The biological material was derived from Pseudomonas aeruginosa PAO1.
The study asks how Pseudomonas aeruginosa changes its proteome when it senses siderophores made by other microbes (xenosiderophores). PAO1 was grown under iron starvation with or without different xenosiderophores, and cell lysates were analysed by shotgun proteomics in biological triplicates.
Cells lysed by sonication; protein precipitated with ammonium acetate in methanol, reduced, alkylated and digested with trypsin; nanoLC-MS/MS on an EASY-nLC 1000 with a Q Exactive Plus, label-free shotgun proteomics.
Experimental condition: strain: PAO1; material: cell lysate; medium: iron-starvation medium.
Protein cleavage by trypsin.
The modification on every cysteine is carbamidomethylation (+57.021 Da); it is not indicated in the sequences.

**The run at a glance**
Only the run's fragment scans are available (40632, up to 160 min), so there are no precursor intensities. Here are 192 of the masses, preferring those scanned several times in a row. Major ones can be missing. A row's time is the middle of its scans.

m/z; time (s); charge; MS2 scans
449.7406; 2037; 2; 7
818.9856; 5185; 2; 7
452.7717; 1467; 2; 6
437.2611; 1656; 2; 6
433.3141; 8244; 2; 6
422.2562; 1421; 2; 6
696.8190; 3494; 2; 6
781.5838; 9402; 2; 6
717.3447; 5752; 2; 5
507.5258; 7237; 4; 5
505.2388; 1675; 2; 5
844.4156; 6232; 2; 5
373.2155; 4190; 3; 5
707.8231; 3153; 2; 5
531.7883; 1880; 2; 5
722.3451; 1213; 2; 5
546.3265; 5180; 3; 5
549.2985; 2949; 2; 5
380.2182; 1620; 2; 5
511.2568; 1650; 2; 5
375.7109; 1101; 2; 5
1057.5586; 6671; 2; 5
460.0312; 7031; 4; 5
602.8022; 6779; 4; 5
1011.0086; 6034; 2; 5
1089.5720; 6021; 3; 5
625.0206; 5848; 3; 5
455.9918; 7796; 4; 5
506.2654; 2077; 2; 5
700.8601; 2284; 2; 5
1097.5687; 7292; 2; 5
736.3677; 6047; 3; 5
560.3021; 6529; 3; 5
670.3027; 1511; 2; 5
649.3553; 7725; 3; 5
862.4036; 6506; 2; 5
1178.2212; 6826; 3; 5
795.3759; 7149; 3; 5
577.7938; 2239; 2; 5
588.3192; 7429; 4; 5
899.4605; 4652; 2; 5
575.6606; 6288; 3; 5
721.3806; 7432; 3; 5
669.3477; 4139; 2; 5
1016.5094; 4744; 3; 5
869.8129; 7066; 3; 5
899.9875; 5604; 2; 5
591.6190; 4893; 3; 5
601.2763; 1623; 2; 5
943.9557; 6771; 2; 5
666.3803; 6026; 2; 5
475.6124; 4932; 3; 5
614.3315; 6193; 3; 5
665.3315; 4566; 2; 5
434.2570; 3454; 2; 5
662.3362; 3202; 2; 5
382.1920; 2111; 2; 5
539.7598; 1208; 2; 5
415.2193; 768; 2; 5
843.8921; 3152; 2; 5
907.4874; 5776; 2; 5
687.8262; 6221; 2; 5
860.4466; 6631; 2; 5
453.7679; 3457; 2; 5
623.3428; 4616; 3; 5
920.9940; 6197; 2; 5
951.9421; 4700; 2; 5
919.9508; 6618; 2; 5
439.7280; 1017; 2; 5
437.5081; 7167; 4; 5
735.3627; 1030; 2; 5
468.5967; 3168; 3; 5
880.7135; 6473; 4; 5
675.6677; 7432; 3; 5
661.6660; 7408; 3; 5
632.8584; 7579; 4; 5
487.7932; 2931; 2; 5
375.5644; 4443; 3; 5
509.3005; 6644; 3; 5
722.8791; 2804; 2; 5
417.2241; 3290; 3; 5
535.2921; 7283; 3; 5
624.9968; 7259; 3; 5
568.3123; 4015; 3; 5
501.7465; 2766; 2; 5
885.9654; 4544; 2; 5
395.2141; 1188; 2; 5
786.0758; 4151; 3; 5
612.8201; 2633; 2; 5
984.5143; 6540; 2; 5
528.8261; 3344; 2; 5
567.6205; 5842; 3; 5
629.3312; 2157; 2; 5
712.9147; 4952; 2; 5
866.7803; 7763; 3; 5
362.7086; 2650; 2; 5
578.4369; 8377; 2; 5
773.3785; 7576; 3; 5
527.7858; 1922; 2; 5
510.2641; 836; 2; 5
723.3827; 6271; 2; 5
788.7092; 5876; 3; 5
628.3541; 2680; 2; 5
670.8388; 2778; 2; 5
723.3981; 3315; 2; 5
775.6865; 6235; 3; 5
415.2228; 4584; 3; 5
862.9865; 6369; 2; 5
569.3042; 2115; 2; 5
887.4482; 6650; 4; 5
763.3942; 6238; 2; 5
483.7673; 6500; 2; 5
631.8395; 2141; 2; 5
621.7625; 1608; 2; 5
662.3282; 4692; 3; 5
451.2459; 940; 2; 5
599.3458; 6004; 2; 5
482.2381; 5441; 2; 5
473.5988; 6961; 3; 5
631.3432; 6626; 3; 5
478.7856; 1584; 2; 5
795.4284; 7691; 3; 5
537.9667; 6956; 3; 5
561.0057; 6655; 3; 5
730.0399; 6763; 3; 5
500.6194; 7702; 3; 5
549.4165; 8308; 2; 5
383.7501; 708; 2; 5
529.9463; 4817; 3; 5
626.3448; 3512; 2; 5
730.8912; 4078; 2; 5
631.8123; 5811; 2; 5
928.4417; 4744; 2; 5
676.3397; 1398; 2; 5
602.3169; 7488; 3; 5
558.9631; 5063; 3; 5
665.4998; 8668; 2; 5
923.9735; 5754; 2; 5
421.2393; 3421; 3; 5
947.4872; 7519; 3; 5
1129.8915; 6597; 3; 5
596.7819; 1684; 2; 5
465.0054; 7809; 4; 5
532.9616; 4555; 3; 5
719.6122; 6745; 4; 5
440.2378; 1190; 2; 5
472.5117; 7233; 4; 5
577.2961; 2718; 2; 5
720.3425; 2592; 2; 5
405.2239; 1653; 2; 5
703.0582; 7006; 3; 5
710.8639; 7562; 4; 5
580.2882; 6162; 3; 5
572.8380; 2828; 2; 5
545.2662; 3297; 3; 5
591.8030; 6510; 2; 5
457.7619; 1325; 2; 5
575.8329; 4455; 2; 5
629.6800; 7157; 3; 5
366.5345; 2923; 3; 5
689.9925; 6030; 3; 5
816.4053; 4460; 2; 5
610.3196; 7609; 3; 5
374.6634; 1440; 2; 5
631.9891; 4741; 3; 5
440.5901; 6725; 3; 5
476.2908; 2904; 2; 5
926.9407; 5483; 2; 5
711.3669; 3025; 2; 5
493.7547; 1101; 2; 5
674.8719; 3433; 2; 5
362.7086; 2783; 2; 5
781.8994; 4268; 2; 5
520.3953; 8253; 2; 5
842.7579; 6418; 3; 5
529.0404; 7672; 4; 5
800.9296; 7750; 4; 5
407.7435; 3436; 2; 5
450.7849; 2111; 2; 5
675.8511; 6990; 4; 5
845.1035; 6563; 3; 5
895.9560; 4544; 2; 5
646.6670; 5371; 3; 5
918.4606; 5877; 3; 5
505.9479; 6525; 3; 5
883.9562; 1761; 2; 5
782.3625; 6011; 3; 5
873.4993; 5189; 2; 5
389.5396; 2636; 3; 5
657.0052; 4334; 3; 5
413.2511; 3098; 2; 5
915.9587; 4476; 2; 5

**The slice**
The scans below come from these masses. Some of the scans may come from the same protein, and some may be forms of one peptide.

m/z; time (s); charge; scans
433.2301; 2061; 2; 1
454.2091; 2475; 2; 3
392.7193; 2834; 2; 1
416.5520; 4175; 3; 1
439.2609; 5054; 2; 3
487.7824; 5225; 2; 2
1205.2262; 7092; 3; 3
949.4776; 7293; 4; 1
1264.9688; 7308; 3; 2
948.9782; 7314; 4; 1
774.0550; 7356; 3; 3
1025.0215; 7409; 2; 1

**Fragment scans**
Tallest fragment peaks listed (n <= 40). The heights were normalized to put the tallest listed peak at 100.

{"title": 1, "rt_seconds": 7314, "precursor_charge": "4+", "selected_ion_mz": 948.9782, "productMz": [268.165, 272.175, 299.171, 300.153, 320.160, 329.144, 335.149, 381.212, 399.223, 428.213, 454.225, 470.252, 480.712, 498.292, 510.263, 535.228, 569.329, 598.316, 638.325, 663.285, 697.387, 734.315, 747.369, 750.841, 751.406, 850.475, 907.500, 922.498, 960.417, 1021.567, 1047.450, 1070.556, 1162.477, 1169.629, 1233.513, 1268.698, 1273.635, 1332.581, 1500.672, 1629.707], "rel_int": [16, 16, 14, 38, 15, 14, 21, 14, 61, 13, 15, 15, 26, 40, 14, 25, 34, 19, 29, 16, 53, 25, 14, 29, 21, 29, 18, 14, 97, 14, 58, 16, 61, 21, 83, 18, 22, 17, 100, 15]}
Peptide call: EAVVVAQPGAVGQQLVGYVVAQEPAVADSPEAQAECR - near certain, 99%
Source protein: a variant or close relative of Probable non-ribosomal peptide synthetase (PA2402, Q9I179)
Annotated peaks: int. PAV 268.165 | int. VAQ 299.171 | b3 300.153 | int. VGY 320.160 | int. AQE 329.144 | y2 335.149 | b4-H2O 381.212 | b4 399.223 | int. VAQE 428.213 | int. PAVAD 454.225 | y8++ 480.712 | b5 498.292 | int. PGAVGQ 510.263 | y4 535.228 | b6 569.329 | y5 663.285 | b7 697.387 | y14++ 750.841 | b10 922.498 | y8 960.417 | b11 1021.567 | y9 1047.450 | y10 1162.477 | y11 1233.513 | y12 1332.581 | y14 1500.672 | y15 1629.707

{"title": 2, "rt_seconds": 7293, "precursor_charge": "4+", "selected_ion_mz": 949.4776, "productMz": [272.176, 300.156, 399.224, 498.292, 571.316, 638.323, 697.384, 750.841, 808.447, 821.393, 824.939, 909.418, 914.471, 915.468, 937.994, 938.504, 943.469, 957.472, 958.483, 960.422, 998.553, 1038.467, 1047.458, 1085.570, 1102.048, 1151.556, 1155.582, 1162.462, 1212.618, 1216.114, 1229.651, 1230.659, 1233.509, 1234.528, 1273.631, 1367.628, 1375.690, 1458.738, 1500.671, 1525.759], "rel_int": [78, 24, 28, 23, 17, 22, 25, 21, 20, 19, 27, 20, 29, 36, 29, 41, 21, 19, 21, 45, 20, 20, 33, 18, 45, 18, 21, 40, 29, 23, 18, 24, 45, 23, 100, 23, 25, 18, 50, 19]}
Peptide call: EAVVVAQPGAVGQQLVGYVVAQEPAVADSPEAQAECR isolated at M+2 - likely, 80%
Source protein: a variant or close relative of Probable non-ribosomal peptide synthetase (PA2402, Q9I179), if the peptide is right
Annotated peaks: b3 300.156 | b4 399.224 | b5 498.292 | b7 697.384 | y14++ 750.841 | y8 960.422 | y9 1047.458 | y10 1162.462 | y11 1233.509 | y14 1500.671

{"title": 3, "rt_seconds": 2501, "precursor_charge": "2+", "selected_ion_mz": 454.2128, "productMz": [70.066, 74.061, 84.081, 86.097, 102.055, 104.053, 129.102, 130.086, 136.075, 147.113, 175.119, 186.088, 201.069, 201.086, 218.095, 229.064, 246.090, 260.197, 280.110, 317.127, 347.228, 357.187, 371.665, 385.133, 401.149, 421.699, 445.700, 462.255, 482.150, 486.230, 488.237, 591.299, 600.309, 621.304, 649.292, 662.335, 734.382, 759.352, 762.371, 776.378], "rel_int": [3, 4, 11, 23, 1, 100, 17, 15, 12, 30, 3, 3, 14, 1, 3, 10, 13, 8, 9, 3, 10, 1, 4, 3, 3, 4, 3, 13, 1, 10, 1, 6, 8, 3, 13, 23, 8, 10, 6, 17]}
Peptide call: MNAEDSLK - near certain, 99%
Source protein: Probable non-ribosomal peptide synthetase (PA2402, Q9I179)
Annotated peaks: immonium K-NH3 84.081 | immonium L/I 86.097 | immonium E 102.055 | immonium M 104.053 | y1-H2O 129.102 | y1-NH3 130.086 | y1 147.113 | int. NA 186.088 | int. AE 201.086 | a2 218.095 | b2-NH3 229.064 | b2 246.090 | y2 260.197 | b3 317.127 | y3 347.228 | parent-NH3++ 445.700 | y4 462.255 | y5 591.299 | y6 662.335 | y7-NH3 759.352 | y7 776.378

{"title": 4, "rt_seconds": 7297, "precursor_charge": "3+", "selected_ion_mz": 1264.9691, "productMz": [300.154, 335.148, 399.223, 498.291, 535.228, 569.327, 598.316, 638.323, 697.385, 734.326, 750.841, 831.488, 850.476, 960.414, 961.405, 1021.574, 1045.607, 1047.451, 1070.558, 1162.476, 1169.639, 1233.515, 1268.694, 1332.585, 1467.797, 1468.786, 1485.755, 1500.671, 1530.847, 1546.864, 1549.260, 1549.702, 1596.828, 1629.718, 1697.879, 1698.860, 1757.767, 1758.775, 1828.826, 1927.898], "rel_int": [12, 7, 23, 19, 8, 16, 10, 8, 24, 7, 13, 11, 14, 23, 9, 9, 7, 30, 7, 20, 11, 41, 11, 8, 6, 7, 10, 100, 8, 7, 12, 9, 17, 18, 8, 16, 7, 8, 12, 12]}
The same neutral mass as scan 1, in a different charge state and at about the same time. The peaks in common include that scan's y8, y9, y10, y11, y12, y14, y14++ and y15.
Peptide call: EAVVVAQPGAVGQQLVGYVVAQEPAVADSPEAQAECR - near certain, 98%
Source protein: a variant or close relative of Probable non-ribosomal peptide synthetase (PA2402, Q9I179)
Annotated peaks: b3 300.154 | y2 335.148 | b4 399.223 | b5 498.291 | y4 535.228 | b6 569.327 | b7 697.385 | y6 734.326 | y14++ 750.841 | y8 960.414 | b11 1021.574 | y9 1047.451 | y10 1162.476 | y11 1233.515 | y12 1332.585 | y14 1500.671 | b16 1546.864 | y15 1629.718 | y16 1757.767 | y16 isotope 1758.775 | y17 1828.826 | y18 1927.898

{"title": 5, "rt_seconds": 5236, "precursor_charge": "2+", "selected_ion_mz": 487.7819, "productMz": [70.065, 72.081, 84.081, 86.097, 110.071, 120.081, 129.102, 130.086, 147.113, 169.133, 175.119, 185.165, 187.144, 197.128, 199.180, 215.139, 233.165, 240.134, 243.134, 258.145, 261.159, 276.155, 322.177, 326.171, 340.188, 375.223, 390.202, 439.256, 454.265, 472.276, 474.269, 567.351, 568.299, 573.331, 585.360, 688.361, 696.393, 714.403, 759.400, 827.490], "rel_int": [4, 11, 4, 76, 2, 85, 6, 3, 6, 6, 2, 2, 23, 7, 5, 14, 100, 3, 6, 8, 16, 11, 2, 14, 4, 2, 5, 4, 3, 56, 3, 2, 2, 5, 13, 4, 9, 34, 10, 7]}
Peptide call: FIELPVEK - near certain, 99%
Source protein: Probable non-ribosomal peptide synthetase (PA2402, Q9I179)
Annotated peaks: immonium P 70.065 | immonium V 72.081 | immonium K-NH3 84.081 | immonium L/I 86.097 | immonium F 120.081 | y1-H2O 129.102 | y1-NH3 130.086 | y1 147.113 | int. PV-CO 169.133 | int. PV 197.128 | int. IE-CO 215.139 | a2 233.165 | int. IE 243.134 | y2-H2O 258.145 | b2 261.159 | y2 276.155 | int. ELP-H2O 322.177 | int. PVE 326.171 | int. ELP 340.188 | y3 375.223 | b3 390.202 | int. ELPV 439.256 | y4-H2O 454.265 | y4 472.276 | y5-H2O 567.351 | y5 585.360 | y6-H2O 696.393 | y6 714.403 | y7 827.490

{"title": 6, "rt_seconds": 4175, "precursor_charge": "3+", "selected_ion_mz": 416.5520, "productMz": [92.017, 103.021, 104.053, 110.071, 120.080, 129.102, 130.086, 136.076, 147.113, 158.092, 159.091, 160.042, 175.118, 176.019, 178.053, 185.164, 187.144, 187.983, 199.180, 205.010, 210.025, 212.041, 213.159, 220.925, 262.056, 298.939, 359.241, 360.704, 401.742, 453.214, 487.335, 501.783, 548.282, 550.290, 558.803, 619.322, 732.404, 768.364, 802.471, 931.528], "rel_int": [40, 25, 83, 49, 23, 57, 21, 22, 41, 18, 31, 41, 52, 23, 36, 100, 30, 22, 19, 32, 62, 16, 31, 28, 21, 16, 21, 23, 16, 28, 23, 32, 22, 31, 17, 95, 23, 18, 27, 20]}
Relative to scan 3, this peptide measures about 340.22 Da heavier. Shifted by that mass: scan 3's y1 to 487.335 (y4 here), y4 to 802.471 (y7 here), y5 to 931.528 (y8 here).
Peptide call: MNAEDSLKLAR - near certain, 99%
Source protein: Probable non-ribosomal peptide synthetase (PA2402, Q9I179)
Annotated peaks: immonium M 104.053 | y1-NH3 158.092 | y1 175.118 | y3 359.241 | y7++ 401.742 | y4 487.335 | y9++ 501.783 | y10-NH3++ 550.290 | y10++ 558.803 | y7 802.471 | y8 931.528

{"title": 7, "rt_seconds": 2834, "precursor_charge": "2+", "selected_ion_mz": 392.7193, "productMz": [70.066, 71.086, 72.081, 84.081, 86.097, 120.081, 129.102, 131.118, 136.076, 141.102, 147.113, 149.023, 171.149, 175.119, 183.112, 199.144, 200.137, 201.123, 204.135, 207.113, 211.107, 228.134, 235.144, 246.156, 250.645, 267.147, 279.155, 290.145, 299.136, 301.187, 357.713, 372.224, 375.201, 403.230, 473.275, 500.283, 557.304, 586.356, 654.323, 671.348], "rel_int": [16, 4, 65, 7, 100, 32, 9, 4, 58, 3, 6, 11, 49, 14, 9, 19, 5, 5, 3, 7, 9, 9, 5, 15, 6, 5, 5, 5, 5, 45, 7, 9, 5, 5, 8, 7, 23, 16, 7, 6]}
Peptide call: LNGPLDR - near certain, 99%
Source protein: Probable non-ribosomal peptide synthetase (PA2402, Q9I179)
Annotated peaks: immonium P 70.066 | immonium L/I 86.097 | y1 175.119 | a2 200.137 | b2-NH3 211.107 | b2 228.134 | y4++ 250.645 | b3-H2O 267.147 | y5++ 279.155 | y2 290.145 | y3 403.230 | y4 500.283 | y5 557.304 | y6-NH3 654.323 | y6 671.348
Probable co-eluting peptide: VVLTAPGK (2+, m/z 392.75): y1 147.113 | b2 199.144 | y2 204.135 | y3 301.187 | y4 372.224 | y5 473.275 | y6 586.356

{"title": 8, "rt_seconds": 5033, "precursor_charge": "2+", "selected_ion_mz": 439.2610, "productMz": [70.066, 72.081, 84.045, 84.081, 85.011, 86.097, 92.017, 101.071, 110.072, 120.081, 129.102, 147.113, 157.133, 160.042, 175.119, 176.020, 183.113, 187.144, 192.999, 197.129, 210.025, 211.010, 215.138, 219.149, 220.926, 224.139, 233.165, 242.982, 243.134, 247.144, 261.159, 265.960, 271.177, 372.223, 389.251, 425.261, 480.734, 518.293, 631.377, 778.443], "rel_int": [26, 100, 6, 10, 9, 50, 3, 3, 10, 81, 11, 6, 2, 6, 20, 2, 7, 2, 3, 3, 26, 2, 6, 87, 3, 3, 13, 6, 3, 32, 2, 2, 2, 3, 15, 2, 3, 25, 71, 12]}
Peptide call: VFLETLR - near certain, 99%
Source protein: Probable non-ribosomal peptide synthetase (PA2402, Q9I179)
Annotated peaks: immonium V 72.081 | immonium E-H2O 84.045 | immonium L/I 86.097 | immonium F 120.081 | y1 175.119 | int. TL-CO 187.144 | int. TL-H2O 197.129 | int. TL 215.138 | a2 219.149 | int. FL-CO 233.165 | int. LE 243.134 | b2 247.144 | int. FL 261.159 | y2-NH3 271.177 | y3-NH3 372.223 | y3 389.251 | y4 518.293 | y5 631.377 | y6 778.443

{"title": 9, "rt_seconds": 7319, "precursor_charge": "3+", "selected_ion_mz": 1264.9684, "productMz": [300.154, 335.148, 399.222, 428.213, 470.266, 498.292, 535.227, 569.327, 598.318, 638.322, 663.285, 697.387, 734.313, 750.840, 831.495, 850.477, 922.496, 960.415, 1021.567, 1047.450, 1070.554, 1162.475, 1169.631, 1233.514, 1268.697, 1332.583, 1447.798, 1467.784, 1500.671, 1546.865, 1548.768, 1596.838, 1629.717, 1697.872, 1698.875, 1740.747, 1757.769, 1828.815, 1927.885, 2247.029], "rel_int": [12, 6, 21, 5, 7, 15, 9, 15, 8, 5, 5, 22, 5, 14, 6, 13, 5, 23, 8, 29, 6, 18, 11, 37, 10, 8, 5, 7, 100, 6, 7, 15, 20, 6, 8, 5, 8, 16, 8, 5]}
The same neutral mass as scan 1, at another charge and at about the same time. The peaks in common include that scan's y8, y9, y10, y11, y12, y14, y14++ and y15.
Peptide call: EAVVVAQPGAVGQQLVGYVVAQEPAVADSPEAQAECR - near certain, 98%
Source protein: a variant or close relative of Probable non-ribosomal peptide synthetase (PA2402, Q9I179)
Annotated peaks: b3 300.154 | y2 335.148 | b4 399.222 | int. VAQE 428.213 | b5 498.292 | y4 535.227 | b6 569.327 | y5 663.285 | b7 697.387 | y14++ 750.840 | b10 922.496 | y8 960.415 | b11 1021.567 | y9 1047.450 | y10 1162.475 | y11 1233.514 | y12 1332.583 | b15 1447.798 | y14 1500.671 | b16 1546.865 | y30++ 1548.768 | y15 1629.717 | y16-NH3 1740.747 | y16 1757.769 | y17 1828.815 | y18 1927.885 | y21 2247.029

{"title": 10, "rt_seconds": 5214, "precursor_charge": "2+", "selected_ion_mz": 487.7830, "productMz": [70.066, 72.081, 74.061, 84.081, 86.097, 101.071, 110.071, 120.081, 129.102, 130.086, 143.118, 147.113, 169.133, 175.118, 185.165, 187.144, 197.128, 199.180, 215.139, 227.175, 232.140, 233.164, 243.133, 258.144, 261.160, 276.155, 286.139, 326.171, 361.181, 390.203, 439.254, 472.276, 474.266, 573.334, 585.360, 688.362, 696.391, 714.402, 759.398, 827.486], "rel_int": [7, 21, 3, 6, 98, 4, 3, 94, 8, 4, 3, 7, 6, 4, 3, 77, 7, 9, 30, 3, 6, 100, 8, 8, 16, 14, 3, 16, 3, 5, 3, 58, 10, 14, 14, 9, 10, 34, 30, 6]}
The same precursor as scan 5 and at about the same time. Recurring here: that scan's b2, b3, y1, y2, y4, y5, y6 and y7.
Peptide call: FIELPVEK - near certain, 99%
Source protein: Probable non-ribosomal peptide synthetase (PA2402, Q9I179)
Annotated peaks: immonium P 70.066 | immonium V 72.081 | immonium K-NH3 84.081 | immonium L/I 86.097 | immonium F 120.081 | y1-H2O 129.102 | y1-NH3 130.086 | y1 147.113 | int. PV-CO 169.133 | int. PV 197.128 | int. IE-CO 215.139 | a2 233.164 | int. IE 243.133 | y2-H2O 258.144 | b2 261.160 | y2 276.155 | int. PVE 326.171 | b3 390.203 | int. ELPV 439.254 | y4 472.276 | y5 585.360 | y6-H2O 696.391 | y6 714.402 | y7 827.486

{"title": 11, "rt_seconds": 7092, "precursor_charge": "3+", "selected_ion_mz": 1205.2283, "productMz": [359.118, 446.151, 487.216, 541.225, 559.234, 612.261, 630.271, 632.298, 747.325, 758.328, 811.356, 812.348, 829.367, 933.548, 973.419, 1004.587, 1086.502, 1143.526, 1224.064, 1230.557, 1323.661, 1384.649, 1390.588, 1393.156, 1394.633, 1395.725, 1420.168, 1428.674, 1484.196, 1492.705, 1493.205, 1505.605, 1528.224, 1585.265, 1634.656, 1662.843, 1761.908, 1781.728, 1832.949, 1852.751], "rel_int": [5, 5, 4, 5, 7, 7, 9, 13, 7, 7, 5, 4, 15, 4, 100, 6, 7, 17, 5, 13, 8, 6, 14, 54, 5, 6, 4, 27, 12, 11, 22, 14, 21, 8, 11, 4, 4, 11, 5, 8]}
Peptide call: GADDSLAQAPLQRPLEVAFEDCSGLPEDEQEAR - near certain, 99%
Source protein: Probable non-ribosomal peptide synthetase (PA2402, Q9I179)
Annotated peaks: b4 359.118 | b5 446.151 | y8++ 487.216 | b6-H2O 541.225 | b6 559.234 | b7-H2O 612.261 | b7 630.271 | y5 632.298 | y6 747.325 | b8 758.328 | b9-H2O 811.356 | b9-NH3 812.348 | b9 829.367 | y8 973.419 | y9 1086.502 | y10 1143.526 | y21++ 1224.064 | y11 1230.557 | b13 1323.661 | y24-NH3++ 1384.649 | y12 1390.588 | y24++ 1393.156 | y25-NH3++ 1420.168 | y25++ 1428.674 | y26-NH3++ 1484.196 | y26++ 1492.705 | y26++ isotope 1493.205 | y13 1505.605 | y27++ 1528.224 | y14 1634.656 | b16 1662.843 | b17 1761.908 | y15 1781.728 | b18 1832.949 | y16 1852.751

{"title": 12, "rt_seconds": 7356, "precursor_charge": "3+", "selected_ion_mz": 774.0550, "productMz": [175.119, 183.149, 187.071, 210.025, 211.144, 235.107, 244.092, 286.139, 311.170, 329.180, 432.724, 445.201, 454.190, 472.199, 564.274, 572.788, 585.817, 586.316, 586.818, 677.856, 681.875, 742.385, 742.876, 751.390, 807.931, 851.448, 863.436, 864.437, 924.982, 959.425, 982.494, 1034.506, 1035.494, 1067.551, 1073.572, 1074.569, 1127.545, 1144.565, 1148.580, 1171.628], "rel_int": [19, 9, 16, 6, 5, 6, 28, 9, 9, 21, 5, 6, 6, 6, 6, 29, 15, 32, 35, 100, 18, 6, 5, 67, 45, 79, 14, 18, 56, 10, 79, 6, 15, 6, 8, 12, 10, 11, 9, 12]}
Peptide call: GEGIDFSLFPIPAGVSSAERDR - very likely, 90%
Source protein: Probable non-ribosomal peptide synthetase (PA2402, Q9I179)
Annotated peaks: y1 175.119 | int. PI-CO 183.149 | b2 187.071 | int. PI 211.144 | int. FS 235.107 | b3 244.092 | int. GID 286.139 | b5-H2O 454.190 | b5 472.199 | y11-NH3++ 564.274 | y11++ 572.788 | y13++ 677.856 | y14-H2O++ 742.385 | y14-NH3++ 742.876 | y14++ 751.390 | y15++ 807.931 | y16++ 851.448 | y17++ 924.982 | y18++ 982.494 | y20++ 1067.551 | y11-NH3 1127.545 | y11 1144.565

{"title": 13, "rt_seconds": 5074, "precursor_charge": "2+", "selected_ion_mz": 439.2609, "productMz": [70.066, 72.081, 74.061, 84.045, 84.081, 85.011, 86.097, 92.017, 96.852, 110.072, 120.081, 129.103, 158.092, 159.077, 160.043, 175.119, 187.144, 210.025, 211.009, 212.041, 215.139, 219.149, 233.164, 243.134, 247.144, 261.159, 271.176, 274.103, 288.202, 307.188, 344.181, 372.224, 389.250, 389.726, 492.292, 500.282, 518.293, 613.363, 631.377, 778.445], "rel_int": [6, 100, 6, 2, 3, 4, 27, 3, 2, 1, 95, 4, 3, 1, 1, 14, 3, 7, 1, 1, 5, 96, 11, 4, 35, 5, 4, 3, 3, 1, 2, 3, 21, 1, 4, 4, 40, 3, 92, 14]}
Same precursor as scan 8. Recurring here: scan 8's b2, y1, y3, y4, y5 and y6.
Peptide call: VFLETLR - near certain, 99%
Source protein: Probable non-ribosomal peptide synthetase (PA2402, Q9I179)
Annotated peaks: immonium V 72.081 | immonium T 74.061 | immonium E-H2O 84.045 | immonium L/I 86.097 | immonium F 120.081 | y1-NH3 158.092 | y1 175.119 | int. TL-CO 187.144 | int. TL 215.139 | a2 219.149 | int. FL-CO 233.164 | int. LE 243.134 | b2 247.144 | int. FL 261.159 | y2-NH3 271.176 | y2 288.202 | y5-H2O++ 307.188 | int. LET 344.181 | y3-NH3 372.224 | y3 389.250 | y6++ 389.726 | y4-H2O 500.282 | y4 518.293 | y5-H2O 613.363 | y5 631.377 | y6 778.445

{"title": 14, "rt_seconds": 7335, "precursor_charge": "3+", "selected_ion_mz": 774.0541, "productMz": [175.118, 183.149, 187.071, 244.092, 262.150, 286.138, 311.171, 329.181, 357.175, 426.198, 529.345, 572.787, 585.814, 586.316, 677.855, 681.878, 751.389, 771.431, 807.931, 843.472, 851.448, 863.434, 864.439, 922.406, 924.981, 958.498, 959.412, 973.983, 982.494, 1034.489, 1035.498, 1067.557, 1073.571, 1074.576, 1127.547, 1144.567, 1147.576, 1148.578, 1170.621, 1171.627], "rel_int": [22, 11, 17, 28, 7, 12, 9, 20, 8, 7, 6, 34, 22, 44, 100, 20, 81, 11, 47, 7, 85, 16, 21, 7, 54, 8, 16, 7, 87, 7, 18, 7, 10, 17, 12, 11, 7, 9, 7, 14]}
Same precursor as scan 12 and at about the same time. Shared peaks include that scan's y11++, y13++, y14++, y15++, y16++, y17++, y18++ and y20++.
Peptide call: GEGIDFSLFPIPAGVSSAERDR - very likely, 90%
Source protein: Probable non-ribosomal peptide synthetase (PA2402, Q9I179)
Annotated peaks: y1 175.118 | b2 187.071 | b3 244.092 | int. GID 286.138 | a4 329.181 | b4 357.175 | y11++ 572.787 | y13++ 677.855 | y14++ 751.389 | y15++ 807.931 | y16++ 851.448 | y17++ 924.981 | y18-NH3++ 973.983 | y18++ 982.494 | y20++ 1067.557 | y11-NH3 1127.547 | y11 1144.567
Probable co-eluting peptide: EYLGHSSFLLPPLPNTQFTR (3+, m/z 773.07): y7 863.434 | b9 1034.489 | y9 1073.571 | b10 1147.576 | y10 1170.621

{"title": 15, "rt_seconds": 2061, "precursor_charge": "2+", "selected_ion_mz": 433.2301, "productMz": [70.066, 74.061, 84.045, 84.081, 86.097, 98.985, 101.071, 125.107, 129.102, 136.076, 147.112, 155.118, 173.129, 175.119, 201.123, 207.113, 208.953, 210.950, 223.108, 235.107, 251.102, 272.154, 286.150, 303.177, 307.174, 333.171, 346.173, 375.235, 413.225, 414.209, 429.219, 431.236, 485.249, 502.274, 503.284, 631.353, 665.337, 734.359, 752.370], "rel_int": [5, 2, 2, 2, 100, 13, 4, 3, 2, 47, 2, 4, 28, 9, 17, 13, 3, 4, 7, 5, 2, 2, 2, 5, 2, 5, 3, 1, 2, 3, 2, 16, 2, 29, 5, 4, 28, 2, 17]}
Peptide call: LSYAQQR - near certain, 99%
Source protein: Probable non-ribosomal peptide synthetase (PA2402, Q9I179)
Annotated peaks: immonium Q-NH3 84.045 | immonium L/I 86.097 | immonium Q 101.071 | immonium Y 136.076 | a2 173.129 | y1 175.119 | b2 201.123 | int. YA-CO 207.113 | int. SY-CO 223.108 | int. YA 235.107 | int. SY 251.102 | y2-NH3 286.150 | y2 303.177 | y5++ 333.171 | b3-H2O 346.173 | y3-H2O 413.225 | y3-NH3 414.209 | y3 431.236 | y4-NH3 485.249 | y4 502.274 | y5 665.337 | y6-H2O 734.359 | y6 752.370

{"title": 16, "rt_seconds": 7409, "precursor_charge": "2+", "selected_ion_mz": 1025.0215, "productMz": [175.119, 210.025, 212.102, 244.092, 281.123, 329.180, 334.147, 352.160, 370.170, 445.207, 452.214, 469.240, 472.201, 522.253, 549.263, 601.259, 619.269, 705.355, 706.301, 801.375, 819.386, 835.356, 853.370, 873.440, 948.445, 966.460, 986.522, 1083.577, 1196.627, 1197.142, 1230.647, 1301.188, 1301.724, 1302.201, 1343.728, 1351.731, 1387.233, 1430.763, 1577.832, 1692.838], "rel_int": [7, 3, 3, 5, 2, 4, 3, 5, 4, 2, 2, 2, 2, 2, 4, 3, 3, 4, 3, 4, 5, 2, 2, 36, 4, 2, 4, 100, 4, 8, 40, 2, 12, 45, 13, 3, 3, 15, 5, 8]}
Compared with scan 14, this peptide measures about 271.11 Da lighter. Shared peaks include scan 14's b3 and y1. Moved by the same mass: that scan's y11 to 873.440 (y9 here).
Peptide call: GEGIDFSLFPIPAGVSSAER - near certain, 99%
Source protein: Probable non-ribosomal peptide synthetase (PA2402, Q9I179)
Annotated peaks: y1 175.119 | b3 244.092 | y4-NH3 445.207 | b5 472.201 | y5 549.263 | b6-H2O 601.259 | b6 619.269 | y7 705.355 | b7 706.301 | b8-H2O 801.375 | b8 819.386 | y9 873.440 | b9-H2O 948.445 | b9 966.460 | y10 986.522 | y11 1083.577 | y12 1230.647 | y13 1343.728 | y14 1430.763 | y15 1577.832 | y16 1692.838

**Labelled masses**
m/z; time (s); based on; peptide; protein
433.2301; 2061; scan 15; LSYAQQR; Probable non-ribosomal peptide synthetase (Q9I179)
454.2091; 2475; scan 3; MNAEDSLK; Probable non-ribosomal peptide synthetase (Q9I179)
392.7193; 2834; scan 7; LNGPLDR; Probable non-ribosomal peptide synthetase (Q9I179)
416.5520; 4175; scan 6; MNAEDSLKLAR; Probable non-ribosomal peptide synthetase (Q9I179)
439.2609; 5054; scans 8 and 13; VFLETLR; Probable non-ribosomal peptide synthetase (Q9I179)
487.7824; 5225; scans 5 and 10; FIELPVEK; Probable non-ribosomal peptide synthetase (Q9I179)
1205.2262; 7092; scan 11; GADDSLAQAPLQRPLEVAFEDCSGLPEDEQEAR; Probable non-ribosomal peptide synthetase (Q9I179)
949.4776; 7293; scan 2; EAVVVAQPGAVGQQLVGYVVAQEPAVADSPEAQAECR isolated at M+2 (uncertain); a variant or close relative of Probable non-ribosomal peptide synthetase (Q9I179), if the peptide is right
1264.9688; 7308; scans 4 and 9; EAVVVAQPGAVGQQLVGYVVAQEPAVADSPEAQAECR; a variant or close relative of Probable non-ribosomal peptide synthetase (Q9I179)
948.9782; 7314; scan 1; EAVVVAQPGAVGQQLVGYVVAQEPAVADSPEAQAECR; a variant or close relative of Probable non-ribosomal peptide synthetase (Q9I179)
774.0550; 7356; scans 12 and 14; GEGIDFSLFPIPAGVSSAERDR; Probable non-ribosomal peptide synthetase (Q9I179)
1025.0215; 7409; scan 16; GEGIDFSLFPIPAGVSSAER; Probable non-ribosomal peptide synthetase (Q9I179)

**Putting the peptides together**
- Scans 1, 3, 4, 5, 6, 7, 8, 9, 10, 11, 12, 13, 14, 15 and 16: 10 peptides of Probable non-ribosomal peptide synthetase (PA2402, Q9I179) or of its close relatives. Scan 2 may belong here too.